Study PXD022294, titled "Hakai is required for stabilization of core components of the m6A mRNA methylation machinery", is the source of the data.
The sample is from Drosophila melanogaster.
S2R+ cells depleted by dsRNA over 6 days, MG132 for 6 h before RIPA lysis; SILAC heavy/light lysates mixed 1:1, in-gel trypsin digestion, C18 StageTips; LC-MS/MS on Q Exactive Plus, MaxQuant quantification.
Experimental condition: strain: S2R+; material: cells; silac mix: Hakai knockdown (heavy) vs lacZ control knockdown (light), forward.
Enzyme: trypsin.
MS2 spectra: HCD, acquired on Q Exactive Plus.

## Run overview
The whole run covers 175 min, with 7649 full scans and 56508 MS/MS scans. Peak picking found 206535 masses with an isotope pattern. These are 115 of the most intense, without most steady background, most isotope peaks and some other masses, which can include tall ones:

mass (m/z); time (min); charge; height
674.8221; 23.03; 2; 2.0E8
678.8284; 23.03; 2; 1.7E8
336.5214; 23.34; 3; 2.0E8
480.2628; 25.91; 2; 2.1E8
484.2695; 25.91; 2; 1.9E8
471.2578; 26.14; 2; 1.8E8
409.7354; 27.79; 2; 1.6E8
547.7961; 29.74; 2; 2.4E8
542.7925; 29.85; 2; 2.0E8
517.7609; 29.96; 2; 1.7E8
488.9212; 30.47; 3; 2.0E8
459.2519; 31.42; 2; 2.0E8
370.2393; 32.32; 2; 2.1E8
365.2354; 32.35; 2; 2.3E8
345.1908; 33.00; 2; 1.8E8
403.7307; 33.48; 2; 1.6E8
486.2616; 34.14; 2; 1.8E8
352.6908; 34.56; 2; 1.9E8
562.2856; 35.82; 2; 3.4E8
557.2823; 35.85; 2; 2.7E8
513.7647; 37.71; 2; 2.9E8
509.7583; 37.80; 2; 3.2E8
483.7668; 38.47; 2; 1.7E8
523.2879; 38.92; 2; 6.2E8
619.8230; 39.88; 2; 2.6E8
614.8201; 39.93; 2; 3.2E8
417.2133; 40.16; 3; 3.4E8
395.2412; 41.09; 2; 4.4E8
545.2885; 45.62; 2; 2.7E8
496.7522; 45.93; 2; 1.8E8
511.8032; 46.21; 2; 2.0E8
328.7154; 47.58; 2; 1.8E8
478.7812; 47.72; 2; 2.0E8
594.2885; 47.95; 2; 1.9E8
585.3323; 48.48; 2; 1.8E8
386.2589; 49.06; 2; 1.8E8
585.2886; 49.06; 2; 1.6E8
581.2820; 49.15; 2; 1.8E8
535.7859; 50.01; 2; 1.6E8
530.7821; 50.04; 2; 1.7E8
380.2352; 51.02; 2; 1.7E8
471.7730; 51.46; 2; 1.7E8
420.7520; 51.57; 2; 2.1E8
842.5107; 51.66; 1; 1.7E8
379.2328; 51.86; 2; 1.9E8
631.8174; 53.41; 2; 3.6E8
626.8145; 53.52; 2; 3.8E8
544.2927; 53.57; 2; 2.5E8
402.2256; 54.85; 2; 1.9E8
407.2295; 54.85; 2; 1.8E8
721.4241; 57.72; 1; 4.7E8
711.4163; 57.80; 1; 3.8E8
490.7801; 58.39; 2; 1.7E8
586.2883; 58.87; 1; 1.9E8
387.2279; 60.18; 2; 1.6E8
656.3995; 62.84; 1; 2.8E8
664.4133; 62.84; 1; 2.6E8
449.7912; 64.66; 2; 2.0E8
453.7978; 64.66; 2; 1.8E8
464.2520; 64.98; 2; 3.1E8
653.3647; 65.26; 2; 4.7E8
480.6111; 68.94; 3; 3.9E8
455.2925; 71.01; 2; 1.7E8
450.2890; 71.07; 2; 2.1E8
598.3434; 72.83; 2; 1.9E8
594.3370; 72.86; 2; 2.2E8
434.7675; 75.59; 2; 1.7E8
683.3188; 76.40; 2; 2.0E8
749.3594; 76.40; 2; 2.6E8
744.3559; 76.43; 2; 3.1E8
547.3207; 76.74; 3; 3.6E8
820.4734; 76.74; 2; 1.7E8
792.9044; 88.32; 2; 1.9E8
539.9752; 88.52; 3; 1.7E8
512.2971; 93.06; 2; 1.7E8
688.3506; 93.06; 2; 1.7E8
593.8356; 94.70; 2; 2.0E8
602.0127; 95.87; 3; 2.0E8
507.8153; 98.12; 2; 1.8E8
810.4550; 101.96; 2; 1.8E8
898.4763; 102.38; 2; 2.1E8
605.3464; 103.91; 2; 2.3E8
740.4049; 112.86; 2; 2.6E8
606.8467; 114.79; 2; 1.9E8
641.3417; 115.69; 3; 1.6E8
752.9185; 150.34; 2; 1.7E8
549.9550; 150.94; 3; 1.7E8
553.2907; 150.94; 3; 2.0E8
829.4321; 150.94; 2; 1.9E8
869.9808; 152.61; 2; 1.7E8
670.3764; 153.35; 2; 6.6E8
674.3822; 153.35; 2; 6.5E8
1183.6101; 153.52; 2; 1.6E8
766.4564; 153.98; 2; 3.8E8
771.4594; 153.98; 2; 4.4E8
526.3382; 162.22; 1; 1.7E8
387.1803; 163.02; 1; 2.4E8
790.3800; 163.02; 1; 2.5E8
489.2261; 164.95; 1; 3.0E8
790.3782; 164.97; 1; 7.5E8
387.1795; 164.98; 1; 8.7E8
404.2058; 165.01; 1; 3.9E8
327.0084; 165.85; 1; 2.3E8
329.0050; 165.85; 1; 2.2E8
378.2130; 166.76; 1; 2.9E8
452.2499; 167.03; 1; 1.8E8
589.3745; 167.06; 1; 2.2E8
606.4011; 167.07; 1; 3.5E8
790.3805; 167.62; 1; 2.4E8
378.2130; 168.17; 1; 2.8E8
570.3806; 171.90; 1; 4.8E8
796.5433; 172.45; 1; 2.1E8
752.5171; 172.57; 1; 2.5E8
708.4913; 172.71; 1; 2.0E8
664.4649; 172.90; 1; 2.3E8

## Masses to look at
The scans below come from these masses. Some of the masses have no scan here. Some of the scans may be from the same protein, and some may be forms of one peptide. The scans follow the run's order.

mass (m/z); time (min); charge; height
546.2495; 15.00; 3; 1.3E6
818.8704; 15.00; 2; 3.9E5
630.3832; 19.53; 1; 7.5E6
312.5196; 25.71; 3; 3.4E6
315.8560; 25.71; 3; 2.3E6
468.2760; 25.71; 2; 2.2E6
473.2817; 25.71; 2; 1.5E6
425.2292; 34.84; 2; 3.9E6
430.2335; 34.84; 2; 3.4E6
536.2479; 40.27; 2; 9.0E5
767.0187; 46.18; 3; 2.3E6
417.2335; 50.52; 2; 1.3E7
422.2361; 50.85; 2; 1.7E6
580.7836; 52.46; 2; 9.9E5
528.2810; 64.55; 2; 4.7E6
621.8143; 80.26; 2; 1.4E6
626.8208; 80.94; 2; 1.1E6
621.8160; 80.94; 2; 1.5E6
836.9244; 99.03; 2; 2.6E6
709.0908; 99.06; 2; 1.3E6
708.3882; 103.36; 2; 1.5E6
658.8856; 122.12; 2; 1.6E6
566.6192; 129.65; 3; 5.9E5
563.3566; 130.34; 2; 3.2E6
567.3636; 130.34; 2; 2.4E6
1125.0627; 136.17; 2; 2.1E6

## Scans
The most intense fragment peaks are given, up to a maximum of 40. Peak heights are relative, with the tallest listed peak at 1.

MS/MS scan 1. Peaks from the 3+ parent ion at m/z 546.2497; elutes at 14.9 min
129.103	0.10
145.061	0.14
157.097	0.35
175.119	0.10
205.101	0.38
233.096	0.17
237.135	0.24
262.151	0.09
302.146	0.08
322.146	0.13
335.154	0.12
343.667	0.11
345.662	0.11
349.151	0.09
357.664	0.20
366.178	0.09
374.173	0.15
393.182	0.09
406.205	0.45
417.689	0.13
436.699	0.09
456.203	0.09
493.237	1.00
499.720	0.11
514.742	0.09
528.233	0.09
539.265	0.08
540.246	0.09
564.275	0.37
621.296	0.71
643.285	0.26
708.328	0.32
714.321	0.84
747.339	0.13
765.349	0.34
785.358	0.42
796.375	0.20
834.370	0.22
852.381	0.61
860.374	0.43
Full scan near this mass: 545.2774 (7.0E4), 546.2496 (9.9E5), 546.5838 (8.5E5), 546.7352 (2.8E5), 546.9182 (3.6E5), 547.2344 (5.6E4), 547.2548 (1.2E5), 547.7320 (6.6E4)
Top hit: VHEYNAASGSGASGSSR 0.99
Protein: E2 ubiquitin-conjugating enzyme (morgue, Q9Y165)
Peak identities:
m/z 175.119: y1+
m/z 262.151: y2+
m/z 406.205: y4+
m/z 493.237: y5+
m/z 564.275: y6+
m/z 621.296: y7+
m/z 708.328: y8+
m/z 765.349: y9+
m/z 852.381: y10+
m/z 237.135: b2+
m/z 366.178: b3+
m/z 643.285: b5+
m/z 322.146: b5++
m/z 714.321: b6+
m/z 357.664: b6++
m/z 785.358: b7+
m/z 393.182: b7++
m/z 436.699: b8++
m/z 302.146: y7-H2O++
m/z 345.662: y8-H2O++
m/z 747.339: y9-H2O+
m/z 374.173: y9-H2O++
m/z 834.370: y10-H2O+
m/z 417.689: y10-H2O++
m/z 349.151: b6-NH3++
m/z 456.203: b9-H2O++
m/z 499.720: b10-H2O++
m/z 528.233: b11-H2O++
m/z 540.246: prec-H2O+++
m/z 145.061: SG internal

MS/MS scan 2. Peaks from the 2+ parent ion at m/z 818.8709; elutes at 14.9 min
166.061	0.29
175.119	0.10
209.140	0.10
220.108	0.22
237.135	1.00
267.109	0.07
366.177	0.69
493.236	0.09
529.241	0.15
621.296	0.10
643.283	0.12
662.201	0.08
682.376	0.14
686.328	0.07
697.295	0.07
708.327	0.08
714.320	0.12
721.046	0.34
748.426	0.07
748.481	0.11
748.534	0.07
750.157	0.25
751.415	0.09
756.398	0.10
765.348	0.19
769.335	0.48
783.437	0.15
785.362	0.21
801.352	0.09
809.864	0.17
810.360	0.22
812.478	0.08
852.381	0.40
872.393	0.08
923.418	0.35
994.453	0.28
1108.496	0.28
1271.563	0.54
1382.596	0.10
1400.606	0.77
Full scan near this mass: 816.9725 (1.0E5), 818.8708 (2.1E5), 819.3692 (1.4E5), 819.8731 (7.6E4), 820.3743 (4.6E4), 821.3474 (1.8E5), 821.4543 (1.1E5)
The same neutral mass as scan 1, at another charge and at about the same time. The peaks in common include scan 1's b6+, b7+, y1+, y5+, y7+, y8+, y9+ and y10+.
Top hit: VHEYNAASGSGASGSSR 0.99
Protein: E2 ubiquitin-conjugating enzyme (morgue, Q9Y165)
Peak identities:
m/z 175.119: y1+
m/z 493.236: y5+
m/z 621.296: y7+
m/z 708.327: y8+
m/z 765.348: y9+
m/z 852.381: y10+
m/z 923.418: y11+
m/z 994.453: y12+
m/z 1108.496: y13+
m/z 1271.563: y14+
m/z 1400.606: y15+
m/z 769.335: y16++
m/z 237.135: b2+
m/z 366.177: b3+
m/z 529.241: b4+
m/z 643.283: b5+
m/z 714.320: b6+
m/z 785.362: b7+
m/z 872.393: b8+
m/z 1382.596: y15-H2O+
m/z 697.295: b6-NH3+
m/z 209.140: a2+
m/z 686.328: a6+
m/z 809.864: prec-H2O++
m/z 810.360: prec-NH3++
m/z 267.109: HE internal

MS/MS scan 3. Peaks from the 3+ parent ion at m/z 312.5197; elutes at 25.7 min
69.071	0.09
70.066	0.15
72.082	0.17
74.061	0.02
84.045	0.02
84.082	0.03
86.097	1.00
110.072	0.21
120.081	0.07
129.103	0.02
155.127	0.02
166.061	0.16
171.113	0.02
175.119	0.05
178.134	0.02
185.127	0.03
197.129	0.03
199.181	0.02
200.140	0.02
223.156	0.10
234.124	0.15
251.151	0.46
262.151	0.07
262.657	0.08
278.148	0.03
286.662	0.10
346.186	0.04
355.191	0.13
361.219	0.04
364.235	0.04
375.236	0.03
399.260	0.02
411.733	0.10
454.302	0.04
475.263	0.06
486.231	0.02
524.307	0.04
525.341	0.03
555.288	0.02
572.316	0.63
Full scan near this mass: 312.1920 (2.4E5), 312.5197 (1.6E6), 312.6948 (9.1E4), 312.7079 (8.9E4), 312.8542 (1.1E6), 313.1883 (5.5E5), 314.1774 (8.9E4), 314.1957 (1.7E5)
Top hit: ILHPNVSR 0.99
Protein: E2 ubiquitin-conjugating enzyme (morgue, Q9Y165)
Peak identities:
m/z 175.119: y1+
m/z 262.151: y2+
m/z 361.219: y3+
m/z 475.263: y4+
m/z 572.316: y5+
m/z 286.662: y5++
m/z 355.191: y6++
m/z 411.733: y7++
m/z 364.235: b3+
m/z 555.288: y5-NH3+
m/z 278.148: y5-NH3++
m/z 346.186: y6-H2O++
m/z 199.181: a2+
m/z 223.156: LH-CO internal
m/z 251.151: LH internal
m/z 70.066: P immonium
m/z 72.082: V immonium
m/z 86.097: L/I immonium
m/z 110.072: H immonium

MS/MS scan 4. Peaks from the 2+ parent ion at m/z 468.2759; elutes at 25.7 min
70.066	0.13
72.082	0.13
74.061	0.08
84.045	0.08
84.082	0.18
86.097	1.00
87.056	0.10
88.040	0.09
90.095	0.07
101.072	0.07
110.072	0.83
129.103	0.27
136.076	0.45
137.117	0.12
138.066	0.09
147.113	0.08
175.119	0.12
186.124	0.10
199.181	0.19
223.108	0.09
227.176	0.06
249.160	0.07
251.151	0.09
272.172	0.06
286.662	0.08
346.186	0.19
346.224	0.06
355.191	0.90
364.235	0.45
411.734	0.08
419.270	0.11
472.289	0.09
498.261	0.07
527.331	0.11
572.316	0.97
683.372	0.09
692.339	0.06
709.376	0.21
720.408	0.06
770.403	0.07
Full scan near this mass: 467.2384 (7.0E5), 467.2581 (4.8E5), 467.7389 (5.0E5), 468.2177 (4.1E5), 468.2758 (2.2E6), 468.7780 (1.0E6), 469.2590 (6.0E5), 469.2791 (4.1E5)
The same neutral mass as scan 3, at another charge and at about the same time. Shared peaks include that scan's b3+, y1+, y5+, y5++, y6++ and y7++.
Top hit: ILHPNVSR 0.90
Protein: E2 ubiquitin-conjugating enzyme (morgue, Q9Y165)
Peak identities:
m/z 175.119: y1+
m/z 572.316: y5+
m/z 286.662: y5++
m/z 709.376: y6+
m/z 355.191: y6++
m/z 411.734: y7++
m/z 227.176: b2+
m/z 364.235: b3+
m/z 346.186: y6-H2O++
m/z 346.224: b3-H2O+
m/z 199.181: a2+
m/z 251.151: LH internal
m/z 70.066: P immonium
m/z 72.082: V immonium
m/z 86.097: L/I immonium
m/z 87.056: N immonium
m/z 110.072: H immonium

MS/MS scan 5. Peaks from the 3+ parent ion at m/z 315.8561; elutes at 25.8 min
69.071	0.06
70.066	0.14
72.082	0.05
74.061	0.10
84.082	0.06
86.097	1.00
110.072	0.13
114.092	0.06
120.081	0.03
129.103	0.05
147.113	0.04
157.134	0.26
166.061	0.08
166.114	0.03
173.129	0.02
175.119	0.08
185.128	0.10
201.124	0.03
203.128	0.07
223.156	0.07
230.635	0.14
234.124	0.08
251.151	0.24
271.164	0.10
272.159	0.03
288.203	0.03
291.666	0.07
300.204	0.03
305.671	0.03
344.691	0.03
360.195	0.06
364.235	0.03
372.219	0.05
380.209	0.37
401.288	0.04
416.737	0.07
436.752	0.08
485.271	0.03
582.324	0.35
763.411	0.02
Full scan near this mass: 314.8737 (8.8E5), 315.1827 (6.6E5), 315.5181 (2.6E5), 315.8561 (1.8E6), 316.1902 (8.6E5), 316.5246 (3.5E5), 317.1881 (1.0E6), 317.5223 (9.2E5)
Relative to scan 3, the neutral mass is about 10.01 Da heavier. The peaks in common include that scan's b3+. Moved by the same mass, divided by the ion's charge: that scan's y1+ to 185.128, y2+ to 272.159, y4+ to 485.271, y5+ to 582.324, y5++ to 291.666.
Top hit: ILHPNVSR(+10.01) 0.99
Protein: E2 ubiquitin-conjugating enzyme (morgue, Q9Y165)
Peak identities:
m/z 185.128: y1+
m/z 272.159: y2+
m/z 485.271: y4+
m/z 582.324: y5+
m/z 291.666: y5++
m/z 360.195: y6++
m/z 416.737: y7++
m/z 364.235: b3+
m/z 223.156: LH-CO internal
m/z 251.151: LH internal
m/z 70.066: P immonium
m/z 72.082: V immonium
m/z 86.097: L/I immonium
m/z 110.072: H immonium

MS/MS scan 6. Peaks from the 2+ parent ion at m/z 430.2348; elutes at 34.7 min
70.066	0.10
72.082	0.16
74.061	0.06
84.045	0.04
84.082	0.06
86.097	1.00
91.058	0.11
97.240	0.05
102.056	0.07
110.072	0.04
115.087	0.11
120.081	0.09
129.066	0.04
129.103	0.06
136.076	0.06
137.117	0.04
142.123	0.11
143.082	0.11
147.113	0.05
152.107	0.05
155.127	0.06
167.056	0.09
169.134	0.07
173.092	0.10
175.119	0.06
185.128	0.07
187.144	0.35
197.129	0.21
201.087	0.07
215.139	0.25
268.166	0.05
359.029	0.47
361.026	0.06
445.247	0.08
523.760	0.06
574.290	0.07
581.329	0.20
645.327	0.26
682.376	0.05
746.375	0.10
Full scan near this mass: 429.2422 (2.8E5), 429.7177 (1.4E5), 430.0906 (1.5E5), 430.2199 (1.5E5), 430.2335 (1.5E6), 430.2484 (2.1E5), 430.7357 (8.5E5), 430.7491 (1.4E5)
Top hit: LTAELM(+15.99)R(+10.01) 0.99
Protein: U3 small nucleolar RNA-associated protein 15 homolog (EG:25E8.3, O46069)
Peak identities:
m/z 185.128: y1+
m/z 445.247: y3+
m/z 574.290: y4+
m/z 645.327: y5+
m/z 746.375: y6+
m/z 215.139: b2+
m/z 581.329: y5-CH4SO+
m/z 682.376: y6-CH4SO+
m/z 197.129: b2-H2O+
m/z 268.166: b3-H2O+
m/z 187.144: a2+
m/z 173.092: TA internal
m/z 201.087: AE internal
m/z 74.061: T immonium
m/z 84.045: E-H2O immonium
m/z 86.097: L/I immonium
m/z 102.056: E immonium

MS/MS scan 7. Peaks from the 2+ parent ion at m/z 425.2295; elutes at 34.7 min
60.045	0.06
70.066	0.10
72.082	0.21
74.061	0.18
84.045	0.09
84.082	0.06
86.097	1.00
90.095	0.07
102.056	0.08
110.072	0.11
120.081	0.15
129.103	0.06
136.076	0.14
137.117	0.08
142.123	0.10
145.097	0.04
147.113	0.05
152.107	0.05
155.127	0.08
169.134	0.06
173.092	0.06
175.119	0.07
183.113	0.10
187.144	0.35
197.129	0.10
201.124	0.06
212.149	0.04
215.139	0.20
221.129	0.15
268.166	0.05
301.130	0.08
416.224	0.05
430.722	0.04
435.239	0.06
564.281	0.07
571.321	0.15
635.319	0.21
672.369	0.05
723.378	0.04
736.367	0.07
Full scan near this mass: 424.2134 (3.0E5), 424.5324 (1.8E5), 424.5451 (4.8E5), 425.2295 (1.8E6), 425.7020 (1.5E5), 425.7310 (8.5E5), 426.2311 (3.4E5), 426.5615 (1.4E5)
Against scan 6, the neutral mass is about 10.01 Da lighter. Recurring here: that scan's b2+. Moved by the same mass: scan 6's y1+ to 175.119, y3+ to 435.239, y4+ to 564.281, y5+ to 635.319, y6+ to 736.367.
Top hit: LTAELM(+15.99)R 0.99
Protein: U3 small nucleolar RNA-associated protein 15 homolog (EG:25E8.3, O46069)
Peak identities:
m/z 175.119: y1+
m/z 435.239: y3+
m/z 564.281: y4+
m/z 635.319: y5+
m/z 736.367: y6+
m/z 215.139: b2+
m/z 571.321: y5-CH4SO+
m/z 672.369: y6-CH4SO+
m/z 197.129: b2-H2O+
m/z 268.166: b3-H2O+
m/z 187.144: a2+
m/z 416.224: prec-H2O++
m/z 145.097: TA-CO internal
m/z 173.092: TA internal
m/z 74.061: T immonium
m/z 84.045: E-H2O immonium
m/z 86.097: L/I immonium
m/z 102.056: E immonium

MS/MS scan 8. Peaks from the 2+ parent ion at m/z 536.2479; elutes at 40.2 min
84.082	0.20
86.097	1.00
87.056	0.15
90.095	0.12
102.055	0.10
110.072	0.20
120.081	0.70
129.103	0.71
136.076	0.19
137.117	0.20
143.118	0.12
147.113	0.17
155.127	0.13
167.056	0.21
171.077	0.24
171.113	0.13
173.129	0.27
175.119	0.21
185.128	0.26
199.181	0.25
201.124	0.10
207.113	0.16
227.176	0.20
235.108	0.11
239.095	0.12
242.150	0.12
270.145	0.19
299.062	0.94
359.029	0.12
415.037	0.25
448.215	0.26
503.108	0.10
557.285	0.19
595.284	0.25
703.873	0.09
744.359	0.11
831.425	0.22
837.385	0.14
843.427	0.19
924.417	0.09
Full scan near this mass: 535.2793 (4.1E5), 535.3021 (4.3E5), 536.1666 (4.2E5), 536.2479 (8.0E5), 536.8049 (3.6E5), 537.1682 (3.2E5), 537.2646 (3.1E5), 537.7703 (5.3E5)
Top hit: FSNQFGTDR 0.99
Protein: Regulatory protein zeste (apt-RB, D3DMD0)
Peak identities:
m/z 175.119: y1+
m/z 448.215: y4+
m/z 595.284: y5+
m/z 837.385: y7+
m/z 924.417: y8+
m/z 235.108: b2+
m/z 207.113: a2+
m/z 87.056: N immonium
m/z 120.081: F immonium

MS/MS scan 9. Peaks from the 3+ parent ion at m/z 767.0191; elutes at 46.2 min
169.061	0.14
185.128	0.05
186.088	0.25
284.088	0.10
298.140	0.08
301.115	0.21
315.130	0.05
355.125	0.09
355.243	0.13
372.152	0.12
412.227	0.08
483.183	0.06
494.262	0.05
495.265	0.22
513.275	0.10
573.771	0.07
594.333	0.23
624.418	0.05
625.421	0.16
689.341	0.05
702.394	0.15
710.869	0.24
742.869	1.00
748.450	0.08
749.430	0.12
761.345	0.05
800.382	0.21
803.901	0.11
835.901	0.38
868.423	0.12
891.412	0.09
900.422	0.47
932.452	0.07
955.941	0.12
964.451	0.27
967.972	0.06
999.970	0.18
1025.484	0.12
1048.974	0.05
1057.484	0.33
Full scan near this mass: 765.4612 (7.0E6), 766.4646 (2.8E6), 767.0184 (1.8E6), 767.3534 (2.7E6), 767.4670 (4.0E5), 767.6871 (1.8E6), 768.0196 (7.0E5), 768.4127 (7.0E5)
Top hit: GQDAQEADPQLGDREPGNVM(+15.99)R 0.90
Protein: E2 ubiquitin-conjugating enzyme (morgue, Q9Y165)
Peak identities:
m/z 689.341: y6+
m/z 573.771: y10++
m/z 742.869: y13++
m/z 800.382: y14++
m/z 835.901: y15++
m/z 900.422: y16++
m/z 964.451: y17++
m/z 999.970: y18++
m/z 1057.484: y19++
m/z 186.088: b2+
m/z 301.115: b3+
m/z 372.152: b4+
m/z 710.869: y13-CH4SO++
m/z 803.901: y15-CH4SO++
m/z 868.423: y16-CH4SO++
m/z 891.412: y16-H2O++
m/z 932.452: y17-CH4SO++
m/z 955.941: y17-NH3++
m/z 967.972: y18-CH4SO++
m/z 1025.484: y19-CH4SO++
m/z 1048.974: y19-NH3++
m/z 169.061: b2-NH3+
m/z 284.088: b3-NH3+
m/z 355.125: b4-NH3+
m/z 483.183: b5-NH3+
m/z 761.345: prec-NH3+++
m/z 315.130: QDA internal

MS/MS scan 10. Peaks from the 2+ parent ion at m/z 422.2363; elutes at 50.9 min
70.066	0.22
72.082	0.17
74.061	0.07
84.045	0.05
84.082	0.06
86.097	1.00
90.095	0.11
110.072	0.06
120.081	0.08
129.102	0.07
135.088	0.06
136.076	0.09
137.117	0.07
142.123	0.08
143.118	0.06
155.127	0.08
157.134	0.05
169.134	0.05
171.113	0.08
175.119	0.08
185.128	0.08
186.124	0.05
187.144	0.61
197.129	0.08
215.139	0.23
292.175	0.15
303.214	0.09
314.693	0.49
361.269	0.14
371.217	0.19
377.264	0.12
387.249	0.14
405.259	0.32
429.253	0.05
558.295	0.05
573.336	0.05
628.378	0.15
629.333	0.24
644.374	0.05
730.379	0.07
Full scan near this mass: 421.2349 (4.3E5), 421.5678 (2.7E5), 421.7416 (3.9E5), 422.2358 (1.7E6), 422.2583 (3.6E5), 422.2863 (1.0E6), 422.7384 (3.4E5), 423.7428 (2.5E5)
Compared with scan 6, this peptide measures about 16.00 Da lighter. Recurring here: scan 6's b2+ and y1+. Shifted by that mass: scan 6's y3+ to 429.253, y4+ to 558.295, y5+ to 629.333, y6+ to 730.379.
Top hit: LTAELMR(+10.01) 0.99
Protein: U3 small nucleolar RNA-associated protein 15 homolog (EG:25E8.3, O46069)
Peak identities:
m/z 185.128: y1+
m/z 429.253: y3+
m/z 558.295: y4+
m/z 629.333: y5+
m/z 730.379: y6+
m/z 215.139: b2+
m/z 197.129: b2-H2O+
m/z 187.144: a2+
m/z 74.061: T immonium
m/z 84.045: E-H2O immonium
m/z 86.097: L/I immonium

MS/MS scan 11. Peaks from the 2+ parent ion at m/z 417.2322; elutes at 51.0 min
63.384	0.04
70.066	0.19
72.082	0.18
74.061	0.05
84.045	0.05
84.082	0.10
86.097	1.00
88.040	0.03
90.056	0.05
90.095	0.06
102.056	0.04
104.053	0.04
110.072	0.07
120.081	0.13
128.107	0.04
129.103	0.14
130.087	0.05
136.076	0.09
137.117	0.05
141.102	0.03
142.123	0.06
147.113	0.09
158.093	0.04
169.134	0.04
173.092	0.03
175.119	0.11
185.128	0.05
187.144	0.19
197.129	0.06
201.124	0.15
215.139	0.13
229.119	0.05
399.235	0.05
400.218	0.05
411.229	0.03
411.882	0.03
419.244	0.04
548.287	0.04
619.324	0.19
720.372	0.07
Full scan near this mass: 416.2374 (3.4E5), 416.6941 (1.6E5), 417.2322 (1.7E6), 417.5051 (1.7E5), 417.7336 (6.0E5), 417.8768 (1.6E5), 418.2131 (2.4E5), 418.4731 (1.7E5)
Compared with scan 10, this peptide measures about 10.01 Da lighter. The peaks in common include scan 10's b2+. Moved by the same mass: scan 10's y1+ to 175.119, y3+ to 419.244, y4+ to 548.287, y5+ to 619.324, y6+ to 720.372.
Top hit: LTAELMR 0.98
Protein: U3 small nucleolar RNA-associated protein 15 homolog (EG:25E8.3, O46069)
Peak identities:
m/z 175.119: y1+
m/z 419.244: y3+
m/z 548.287: y4+
m/z 619.324: y5+
m/z 720.372: y6+
m/z 215.139: b2+
m/z 158.093: y1-NH3+
m/z 197.129: b2-H2O+
m/z 187.144: a2+
m/z 173.092: TA internal
m/z 74.061: T immonium
m/z 84.045: E-H2O immonium
m/z 86.097: L/I immonium
m/z 102.056: E immonium
m/z 104.053: M immonium

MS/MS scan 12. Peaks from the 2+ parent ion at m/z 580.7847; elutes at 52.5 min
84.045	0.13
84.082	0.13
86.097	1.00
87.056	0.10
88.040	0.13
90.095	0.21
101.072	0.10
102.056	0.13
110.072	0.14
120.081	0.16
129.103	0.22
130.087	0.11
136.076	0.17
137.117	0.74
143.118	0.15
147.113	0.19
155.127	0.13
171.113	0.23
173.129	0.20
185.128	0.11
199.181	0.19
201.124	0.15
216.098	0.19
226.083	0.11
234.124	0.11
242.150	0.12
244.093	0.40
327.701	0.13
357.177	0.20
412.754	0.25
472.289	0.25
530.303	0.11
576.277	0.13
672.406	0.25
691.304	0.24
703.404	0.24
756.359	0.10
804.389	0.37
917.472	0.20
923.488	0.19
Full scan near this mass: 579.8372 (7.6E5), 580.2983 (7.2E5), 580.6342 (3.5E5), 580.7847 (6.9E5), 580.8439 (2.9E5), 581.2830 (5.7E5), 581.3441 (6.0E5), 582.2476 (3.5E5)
Top hit: NEILDYNNR(+10.01) 0.99
Protein: Regulatory protein zeste (apt-RB, D3DMD0)
Peak identities:
m/z 185.128: y1+
m/z 576.277: y4+
m/z 691.304: y5+
m/z 804.389: y6+
m/z 917.472: y7+
m/z 244.093: b2+
m/z 357.177: b3+
m/z 226.083: b2-H2O+
m/z 87.056: a1+
m/z 216.098: a2+
m/z 84.045: E-H2O immonium
m/z 86.097: L/I immonium
m/z 88.040: D immonium
m/z 102.056: E immonium
m/z 136.076: Y immonium

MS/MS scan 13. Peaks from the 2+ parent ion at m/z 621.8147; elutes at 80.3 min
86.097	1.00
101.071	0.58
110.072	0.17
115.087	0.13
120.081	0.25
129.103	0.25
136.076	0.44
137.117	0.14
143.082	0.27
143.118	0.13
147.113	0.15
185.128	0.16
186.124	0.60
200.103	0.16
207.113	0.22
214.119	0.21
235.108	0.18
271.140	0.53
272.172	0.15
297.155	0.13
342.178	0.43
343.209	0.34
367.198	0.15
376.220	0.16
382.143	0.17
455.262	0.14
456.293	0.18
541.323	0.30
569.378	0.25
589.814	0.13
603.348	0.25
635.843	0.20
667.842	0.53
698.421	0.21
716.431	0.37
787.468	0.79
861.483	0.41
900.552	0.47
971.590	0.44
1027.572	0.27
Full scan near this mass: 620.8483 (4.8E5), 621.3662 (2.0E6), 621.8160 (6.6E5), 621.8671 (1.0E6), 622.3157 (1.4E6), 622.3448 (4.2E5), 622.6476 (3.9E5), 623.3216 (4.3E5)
Top hit: YAM(+15.99)YELIAPR 0.99
Protein: E2 ubiquitin-conjugating enzyme (morgue, Q9Y165)
Peak identities:
m/z 272.172: y2+
m/z 343.209: y3+
m/z 456.293: y4+
m/z 569.378: y5+
m/z 698.421: y6+
m/z 861.483: y7+
m/z 235.108: b2+
m/z 382.143: b3+
m/z 207.113: a2+
m/z 589.814: prec-CH4SO++
m/z 86.097: L/I immonium
m/z 136.076: Y immonium
Probably mixed in: AAQALAINISAAK [z=2] - b2+ 143.082, y1+ 147.113, b3+ 271.140, b4+ 342.178, y4+ 376.220, b5+ 455.262, y6+ 603.348, y7+ 716.431, y8+ 787.468, y9+ 900.552, y10+ 971.590

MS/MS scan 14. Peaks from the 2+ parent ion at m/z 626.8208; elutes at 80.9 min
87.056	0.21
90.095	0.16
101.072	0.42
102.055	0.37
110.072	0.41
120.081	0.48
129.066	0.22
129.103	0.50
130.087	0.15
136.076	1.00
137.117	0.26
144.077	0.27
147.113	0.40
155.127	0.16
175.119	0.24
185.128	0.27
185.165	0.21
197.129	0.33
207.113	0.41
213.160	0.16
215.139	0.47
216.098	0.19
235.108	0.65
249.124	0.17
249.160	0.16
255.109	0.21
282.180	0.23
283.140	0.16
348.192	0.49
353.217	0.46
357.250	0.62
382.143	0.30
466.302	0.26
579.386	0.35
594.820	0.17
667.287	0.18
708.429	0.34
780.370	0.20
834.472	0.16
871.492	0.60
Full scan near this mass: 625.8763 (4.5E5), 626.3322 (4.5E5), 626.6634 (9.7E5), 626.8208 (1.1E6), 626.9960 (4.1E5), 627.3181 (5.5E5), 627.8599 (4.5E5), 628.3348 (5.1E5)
Compared with scan 13, the neutral mass is about 10.01 Da heavier. Recurring here: scan 13's b2+ and b3+. Shifted by that mass: that scan's y2+ to 282.180, y3+ to 353.217, y4+ to 466.302, y5+ to 579.386, y6+ to 708.429.
Top hit: YAM(+15.99)YELIAPR(+10.01) 0.99
Protein: E2 ubiquitin-conjugating enzyme (morgue, Q9Y165)
Peak identities:
m/z 185.128: y1+
m/z 282.180: y2+
m/z 353.217: y3+
m/z 466.302: y4+
m/z 579.386: y5+
m/z 708.429: y6+
m/z 871.492: y7+
m/z 235.108: b2+
m/z 382.143: b3+
m/z 207.113: a2+
m/z 594.820: prec-CH4SO++
m/z 102.055: E immonium
m/z 136.076: Y immonium

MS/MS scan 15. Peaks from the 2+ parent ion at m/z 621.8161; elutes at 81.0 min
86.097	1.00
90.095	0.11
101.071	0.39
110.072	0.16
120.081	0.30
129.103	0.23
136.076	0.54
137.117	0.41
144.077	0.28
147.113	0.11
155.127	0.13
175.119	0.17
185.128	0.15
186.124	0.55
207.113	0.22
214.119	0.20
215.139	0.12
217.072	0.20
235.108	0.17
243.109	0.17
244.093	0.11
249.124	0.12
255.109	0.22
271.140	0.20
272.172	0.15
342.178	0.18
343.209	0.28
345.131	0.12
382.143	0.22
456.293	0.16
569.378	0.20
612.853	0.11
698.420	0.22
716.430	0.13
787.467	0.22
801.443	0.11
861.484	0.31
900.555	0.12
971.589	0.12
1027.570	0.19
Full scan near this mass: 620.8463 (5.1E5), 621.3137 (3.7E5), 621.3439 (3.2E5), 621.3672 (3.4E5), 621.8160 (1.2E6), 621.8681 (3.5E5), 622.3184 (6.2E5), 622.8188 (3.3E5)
Same precursor as scan 13. The peaks in common include scan 13's b2+, b3+, y2+, y3+, y4+, y5+, y6+ and y7+.
Top hit: YAM(+15.99)YELIAPR 0.99
Protein: E2 ubiquitin-conjugating enzyme (morgue, Q9Y165)
Peak identities:
m/z 175.119: y1+
m/z 272.172: y2+
m/z 343.209: y3+
m/z 456.293: y4+
m/z 569.378: y5+
m/z 698.420: y6+
m/z 861.484: y7+
m/z 235.108: b2+
m/z 382.143: b3+
m/z 207.113: a2+
m/z 185.128: IA internal
m/z 86.097: L/I immonium
m/z 136.076: Y immonium
Probably mixed in: AAQALAINISAAK [z=2] - y1+ 147.113, b3+ 271.140, b4+ 342.178, y7+ 716.430, y8+ 787.467, y9+ 900.555, y10+ 971.589

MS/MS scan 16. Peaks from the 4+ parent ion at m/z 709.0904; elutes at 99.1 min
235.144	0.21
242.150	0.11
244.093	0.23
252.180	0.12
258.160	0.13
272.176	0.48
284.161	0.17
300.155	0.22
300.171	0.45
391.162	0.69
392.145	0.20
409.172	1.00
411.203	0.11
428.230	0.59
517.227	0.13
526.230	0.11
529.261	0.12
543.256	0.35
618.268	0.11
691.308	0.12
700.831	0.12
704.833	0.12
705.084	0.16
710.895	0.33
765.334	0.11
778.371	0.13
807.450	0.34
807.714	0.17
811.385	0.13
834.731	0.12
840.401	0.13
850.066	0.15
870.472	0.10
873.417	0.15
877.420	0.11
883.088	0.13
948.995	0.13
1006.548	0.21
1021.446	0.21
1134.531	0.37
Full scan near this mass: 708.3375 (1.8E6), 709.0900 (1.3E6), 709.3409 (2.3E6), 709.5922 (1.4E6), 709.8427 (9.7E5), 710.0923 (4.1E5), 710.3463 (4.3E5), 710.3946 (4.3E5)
Top hit: none found

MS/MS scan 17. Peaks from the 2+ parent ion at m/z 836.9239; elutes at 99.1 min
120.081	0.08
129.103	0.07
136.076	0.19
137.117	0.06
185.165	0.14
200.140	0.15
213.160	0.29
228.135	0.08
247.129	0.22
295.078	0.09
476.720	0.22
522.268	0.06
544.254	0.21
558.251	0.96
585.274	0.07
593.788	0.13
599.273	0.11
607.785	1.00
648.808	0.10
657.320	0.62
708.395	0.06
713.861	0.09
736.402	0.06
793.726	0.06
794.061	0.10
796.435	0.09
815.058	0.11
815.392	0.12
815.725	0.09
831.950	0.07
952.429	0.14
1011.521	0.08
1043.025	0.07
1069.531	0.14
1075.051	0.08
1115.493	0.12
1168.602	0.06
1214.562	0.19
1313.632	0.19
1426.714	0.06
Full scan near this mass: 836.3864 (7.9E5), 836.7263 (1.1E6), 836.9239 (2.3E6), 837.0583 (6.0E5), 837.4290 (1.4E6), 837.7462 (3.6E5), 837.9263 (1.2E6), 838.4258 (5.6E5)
Top hit: M(+15.99)HPSVAAQNYVVLVE 0.90
Protein: U3 small nucleolar RNA-associated protein 15 homolog (EG:25E8.3, O46069)
Peak identities:
m/z 247.129: y2+
m/z 952.429: b9+
m/z 476.720: b9++
m/z 1115.493: b10+
m/z 558.251: b10++
m/z 1214.562: b11+
m/z 607.785: b11++
m/z 1313.632: b12+
m/z 657.320: b12++
m/z 1426.714: b13+
m/z 713.861: b13++
m/z 599.273: b11-NH3++
m/z 648.808: b12-NH3++
m/z 185.165: VL-CO internal
m/z 213.160: VL internal
m/z 136.076: Y immonium

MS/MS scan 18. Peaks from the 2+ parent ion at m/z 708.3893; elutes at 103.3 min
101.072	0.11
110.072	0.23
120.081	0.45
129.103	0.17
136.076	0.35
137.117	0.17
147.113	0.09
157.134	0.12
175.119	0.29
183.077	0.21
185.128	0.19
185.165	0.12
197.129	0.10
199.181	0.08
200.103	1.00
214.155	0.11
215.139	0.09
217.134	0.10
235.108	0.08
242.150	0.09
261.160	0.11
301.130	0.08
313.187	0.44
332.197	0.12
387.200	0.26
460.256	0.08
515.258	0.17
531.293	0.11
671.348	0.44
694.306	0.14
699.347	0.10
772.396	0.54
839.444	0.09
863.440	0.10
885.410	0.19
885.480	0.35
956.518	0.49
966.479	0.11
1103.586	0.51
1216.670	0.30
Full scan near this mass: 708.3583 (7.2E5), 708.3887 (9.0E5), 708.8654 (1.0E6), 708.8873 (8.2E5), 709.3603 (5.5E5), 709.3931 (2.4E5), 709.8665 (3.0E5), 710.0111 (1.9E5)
Top hit: AQLFALTGVQPDR 0.99
Protein: Ubiquitin carboxyl-terminal hydrolase (Usp14, Q9VKZ8)
Peak identities:
m/z 175.119: y1+
m/z 387.200: y3+
m/z 515.258: y4+
m/z 671.348: y6+
m/z 772.396: y7+
m/z 885.480: y8+
m/z 956.518: y9+
m/z 1103.586: y10+
m/z 1216.670: y11+
m/z 200.103: b2+
m/z 313.187: b3+
m/z 460.256: b4+
m/z 531.293: b5+
m/z 183.077: b2-NH3+
m/z 157.134: AL-CO internal
m/z 185.128: AL internal
m/z 197.129: LT-H2O internal
m/z 214.155: QL-CO internal
m/z 215.139: LT internal
m/z 242.150: QL internal
m/z 261.160: LF internal
m/z 332.197: LFA internal
m/z 101.072: Q immonium
m/z 120.081: F immonium

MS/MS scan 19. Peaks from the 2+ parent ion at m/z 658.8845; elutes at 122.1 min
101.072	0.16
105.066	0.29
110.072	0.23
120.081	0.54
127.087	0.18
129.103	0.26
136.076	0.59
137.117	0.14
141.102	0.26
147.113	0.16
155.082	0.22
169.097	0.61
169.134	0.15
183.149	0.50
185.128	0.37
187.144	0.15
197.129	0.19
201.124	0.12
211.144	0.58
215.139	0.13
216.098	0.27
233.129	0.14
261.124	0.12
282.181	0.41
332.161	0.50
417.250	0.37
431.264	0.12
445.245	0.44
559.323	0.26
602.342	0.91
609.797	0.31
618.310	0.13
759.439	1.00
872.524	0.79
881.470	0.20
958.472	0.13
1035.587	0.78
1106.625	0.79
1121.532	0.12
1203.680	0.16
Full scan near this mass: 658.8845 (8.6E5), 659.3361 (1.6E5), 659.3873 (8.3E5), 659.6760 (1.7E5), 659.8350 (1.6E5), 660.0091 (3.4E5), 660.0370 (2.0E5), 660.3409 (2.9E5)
Top hit: LPAYLTVQFVR(+10.01) 0.99
Protein: Ubiquitin carboxyl-terminal hydrolase (Usp14, Q9VKZ8)
Peak identities:
m/z 185.128: y1+
m/z 431.264: y3+
m/z 559.323: y4+
m/z 759.439: y6+
m/z 872.524: y7+
m/z 1035.587: y8+
m/z 1106.625: y9+
m/z 1203.680: y10+
m/z 602.342: y10++
m/z 211.144: b2+
m/z 282.181: b3+
m/z 445.245: b4+
m/z 183.149: a2+
m/z 417.250: a4+
m/z 141.102: PA-CO internal
m/z 169.097: PA internal
m/z 187.144: LT-CO internal
m/z 197.129: LT-H2O internal
m/z 201.124: TV internal
m/z 215.139: LT internal
m/z 332.161: PAY internal
m/z 101.072: Q immonium
m/z 120.081: F immonium
m/z 136.076: Y immonium

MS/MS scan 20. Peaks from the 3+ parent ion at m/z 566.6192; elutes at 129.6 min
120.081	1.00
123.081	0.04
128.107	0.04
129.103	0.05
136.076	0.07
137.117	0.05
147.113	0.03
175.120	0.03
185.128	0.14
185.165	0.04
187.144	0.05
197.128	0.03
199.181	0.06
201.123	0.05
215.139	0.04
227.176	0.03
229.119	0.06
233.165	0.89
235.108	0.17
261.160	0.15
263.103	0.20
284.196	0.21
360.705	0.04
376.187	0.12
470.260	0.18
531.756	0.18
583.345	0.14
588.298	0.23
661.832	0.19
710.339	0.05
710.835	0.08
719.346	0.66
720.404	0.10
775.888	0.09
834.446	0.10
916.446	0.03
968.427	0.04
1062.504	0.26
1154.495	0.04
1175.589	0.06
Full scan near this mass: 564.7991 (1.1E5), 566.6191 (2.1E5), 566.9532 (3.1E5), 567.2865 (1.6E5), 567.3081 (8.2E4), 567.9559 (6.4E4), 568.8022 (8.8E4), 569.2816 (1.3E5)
Top hit: FIDFIC(+125.05)NHLGEVR(+10.01) 0.99
Protein: U3 small nucleolar RNA-associated protein 15 homolog (EG:25E8.3, O46069)
Peak identities:
m/z 185.128: y1+
m/z 284.196: y2+
m/z 470.260: y4+
m/z 583.345: y5+
m/z 720.404: y6+
m/z 360.705: y6++
m/z 834.446: y7+
m/z 1062.504: y8+
m/z 531.756: y8++
m/z 1175.589: y9+
m/z 588.298: y9++
m/z 661.832: y10++
m/z 719.346: y11++
m/z 775.888: y12++
m/z 261.160: b2+
m/z 376.187: b3+
m/z 710.339: y11-H2O++
m/z 710.835: y11-NH3++
m/z 233.165: a2+
m/z 201.123: ID-CO internal
m/z 229.119: ID internal
m/z 235.108: DF-CO internal
m/z 263.103: DF internal
m/z 120.081: F immonium

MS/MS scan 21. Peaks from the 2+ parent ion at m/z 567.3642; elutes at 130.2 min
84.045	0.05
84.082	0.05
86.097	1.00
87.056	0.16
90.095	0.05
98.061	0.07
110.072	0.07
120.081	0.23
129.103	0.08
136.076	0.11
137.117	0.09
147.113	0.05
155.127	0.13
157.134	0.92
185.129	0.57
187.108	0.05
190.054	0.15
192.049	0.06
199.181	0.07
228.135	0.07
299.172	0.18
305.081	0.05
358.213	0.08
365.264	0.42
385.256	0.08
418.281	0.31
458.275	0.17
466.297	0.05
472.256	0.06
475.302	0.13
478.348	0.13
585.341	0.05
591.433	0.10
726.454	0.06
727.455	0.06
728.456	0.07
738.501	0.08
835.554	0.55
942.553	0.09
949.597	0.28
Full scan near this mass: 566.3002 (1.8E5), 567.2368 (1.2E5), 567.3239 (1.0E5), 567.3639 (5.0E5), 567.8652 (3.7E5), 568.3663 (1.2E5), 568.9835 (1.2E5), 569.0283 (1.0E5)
Top hit: AINPFLLPIK(+8.01) 0.99
Protein: E2 ubiquitin-conjugating enzyme (morgue, Q9Y165)
Peak identities:
m/z 155.127: y1+
m/z 365.264: y3+
m/z 478.348: y4+
m/z 591.433: y5+
m/z 738.501: y6+
m/z 835.554: y7+
m/z 418.281: y7++
m/z 949.597: y8+
m/z 475.302: y8++
m/z 185.129: b2+
m/z 299.172: b3+
m/z 137.117: y1-H2O+
m/z 157.134: a2+
m/z 228.135: IN internal
m/z 358.213: PFL internal
m/z 472.256: INPF internal
m/z 86.097: L/I immonium
m/z 87.056: N immonium
m/z 120.081: F immonium

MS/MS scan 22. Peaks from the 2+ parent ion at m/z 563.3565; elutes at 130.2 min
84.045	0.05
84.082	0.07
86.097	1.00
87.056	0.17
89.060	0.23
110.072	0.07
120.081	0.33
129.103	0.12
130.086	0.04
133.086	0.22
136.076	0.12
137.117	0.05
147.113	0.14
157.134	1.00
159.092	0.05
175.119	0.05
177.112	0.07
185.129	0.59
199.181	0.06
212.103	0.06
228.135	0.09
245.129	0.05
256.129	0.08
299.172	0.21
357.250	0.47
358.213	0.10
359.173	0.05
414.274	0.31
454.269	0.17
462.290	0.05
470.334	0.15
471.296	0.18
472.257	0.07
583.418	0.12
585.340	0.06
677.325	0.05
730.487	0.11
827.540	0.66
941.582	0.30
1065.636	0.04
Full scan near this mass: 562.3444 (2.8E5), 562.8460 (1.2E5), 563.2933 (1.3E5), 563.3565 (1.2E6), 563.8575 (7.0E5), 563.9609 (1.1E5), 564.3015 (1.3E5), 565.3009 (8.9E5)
Compared with scan 21, this peptide measures about 8.02 Da lighter. The peaks in common include that scan's b2+ and b3+. Shifted by that mass: scan 21's y1+ to 147.113, y3+ to 357.250, y4+ to 470.334, y5+ to 583.418, y6+ to 730.487.
Top hit: AINPFLLPIK 0.99
Protein: E2 ubiquitin-conjugating enzyme (morgue, Q9Y165)
Peak identities:
m/z 147.113: y1+
m/z 357.250: y3+
m/z 470.334: y4+
m/z 583.418: y5+
m/z 730.487: y6+
m/z 827.540: y7+
m/z 414.274: y7++
m/z 941.582: y8+
m/z 471.296: y8++
m/z 185.129: b2+
m/z 299.172: b3+
m/z 129.103: y1-H2O+
m/z 130.086: y1-NH3+
m/z 157.134: a2+
m/z 212.103: NP internal
m/z 228.135: IN internal
m/z 245.129: PF internal
m/z 358.213: PFL internal
m/z 359.173: NPF internal
m/z 472.257: INPF internal
m/z 84.082: K-NH3 immonium
m/z 86.097: L/I immonium
m/z 87.056: N immonium
m/z 120.081: F immonium

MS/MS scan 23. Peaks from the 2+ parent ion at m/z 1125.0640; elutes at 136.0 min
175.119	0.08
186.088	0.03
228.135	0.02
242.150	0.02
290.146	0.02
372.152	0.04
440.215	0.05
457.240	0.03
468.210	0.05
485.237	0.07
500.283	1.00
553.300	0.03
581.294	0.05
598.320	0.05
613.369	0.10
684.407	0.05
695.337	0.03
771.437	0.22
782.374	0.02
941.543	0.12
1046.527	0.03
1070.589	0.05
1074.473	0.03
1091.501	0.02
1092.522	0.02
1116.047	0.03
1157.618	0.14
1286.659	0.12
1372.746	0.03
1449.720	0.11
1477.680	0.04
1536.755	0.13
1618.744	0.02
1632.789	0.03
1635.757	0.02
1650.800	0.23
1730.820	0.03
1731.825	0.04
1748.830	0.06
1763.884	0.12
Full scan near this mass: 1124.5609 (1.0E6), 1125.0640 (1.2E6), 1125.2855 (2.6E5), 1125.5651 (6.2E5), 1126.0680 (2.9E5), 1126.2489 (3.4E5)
Top hit: GEANLLNSYESEGISAIPLDR at M+1 0.99
Protein: E2 ubiquitin-conjugating enzyme (morgue, Q9Y165)
Peak identities:
m/z 175.119: y1+
m/z 290.146: y2+
m/z 500.283: y4+
m/z 613.369: y5+
m/z 684.407: y6+
m/z 771.437: y7+
m/z 941.543: y9+
m/z 1070.589: y10+
m/z 1157.618: y11+
m/z 1286.659: y12+
m/z 1449.720: y13+
m/z 1536.755: y14+
m/z 1650.800: y15+
m/z 1763.884: y16+
m/z 372.152: b4+
m/z 485.237: b5+
m/z 598.320: b6+
m/z 1091.501: b10+
m/z 1477.680: b14+
m/z 1635.757: b16+
m/z 1748.830: b17+
m/z 1632.789: y15-H2O+
m/z 468.210: b5-NH3+
m/z 581.294: b6-NH3+
m/z 695.337: b7-NH3+
m/z 782.374: b8-NH3+
m/z 1074.473: b10-NH3+
m/z 1730.820: b17-H2O+
m/z 1731.825: b17-NH3+
m/z 457.240: a5+
m/z 1116.047: prec-NH3++
m/z 186.088: AN internal
m/z 228.135: NL internal

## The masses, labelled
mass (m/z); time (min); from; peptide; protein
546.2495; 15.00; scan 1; VHEYNAASGSGASGSSR; morgue
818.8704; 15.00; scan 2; VHEYNAASGSGASGSSR; morgue
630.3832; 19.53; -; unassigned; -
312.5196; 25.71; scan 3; ILHPNVSR; morgue
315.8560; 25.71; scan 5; ILHPNVSR(+10.01); morgue
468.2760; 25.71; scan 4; ILHPNVSR; morgue
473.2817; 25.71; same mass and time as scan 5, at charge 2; ILHPNVSR(+10.01); morgue
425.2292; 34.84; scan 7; LTAELM(+15.99)R; EG:25E8.3
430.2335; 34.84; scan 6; LTAELM(+15.99)R(+10.01); EG:25E8.3
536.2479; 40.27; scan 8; FSNQFGTDR; apt-RB
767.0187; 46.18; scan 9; GQDAQEADPQLGDREPGNVM(+15.99)R; morgue
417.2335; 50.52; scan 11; LTAELMR; EG:25E8.3
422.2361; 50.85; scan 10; LTAELMR(+10.01); EG:25E8.3
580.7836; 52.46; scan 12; NEILDYNNR(+10.01); apt-RB
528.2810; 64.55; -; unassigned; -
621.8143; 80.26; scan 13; YAM(+15.99)YELIAPR; morgue
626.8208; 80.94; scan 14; YAM(+15.99)YELIAPR(+10.01); morgue
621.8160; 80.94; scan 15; YAM(+15.99)YELIAPR; morgue
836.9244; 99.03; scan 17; M(+15.99)HPSVAAQNYVVLVE; EG:25E8.3
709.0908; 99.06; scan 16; unassigned; -
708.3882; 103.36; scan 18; AQLFALTGVQPDR; Usp14
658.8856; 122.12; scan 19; LPAYLTVQFVR(+10.01); Usp14
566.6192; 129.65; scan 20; FIDFIC(+125.05)NHLGEVR(+10.01); EG:25E8.3
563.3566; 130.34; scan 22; AINPFLLPIK; morgue
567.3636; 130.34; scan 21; AINPFLLPIK(+8.01); morgue
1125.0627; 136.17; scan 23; GEANLLNSYESEGISAIPLDR at M+1; morgue

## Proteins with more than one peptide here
- Scans 1, 2, 3, 4, 5, 9, 13, 14, 15, 21, 22 and 23: 6 peptides of E2 ubiquitin-conjugating enzyme (morgue, Q9Y165). These scans cover residues 179-188, 212-228, 318-338, 344-364, 409-416 and 482-491 of its 491 residues.
- Scans 6, 7, 10, 11, 17 and 20: 3 peptides of U3 small nucleolar RNA-associated protein 15 homolog (EG:25E8.3, O46069). These scans cover residues 427-439, 483-489 and 521-535 of its 535 residues.
- Scans 8 and 12: 2 peptides of Regulatory protein zeste (apt-RB, D3DMD0). These scans cover residues 142-150 and 168-176 of its 523 residues.
- Scans 18 and 19: 2 peptides of Ubiquitin carboxyl-terminal hydrolase (Usp14, Q9VKZ8). These scans cover residues 31-43 and 307-317 of its 475 residues.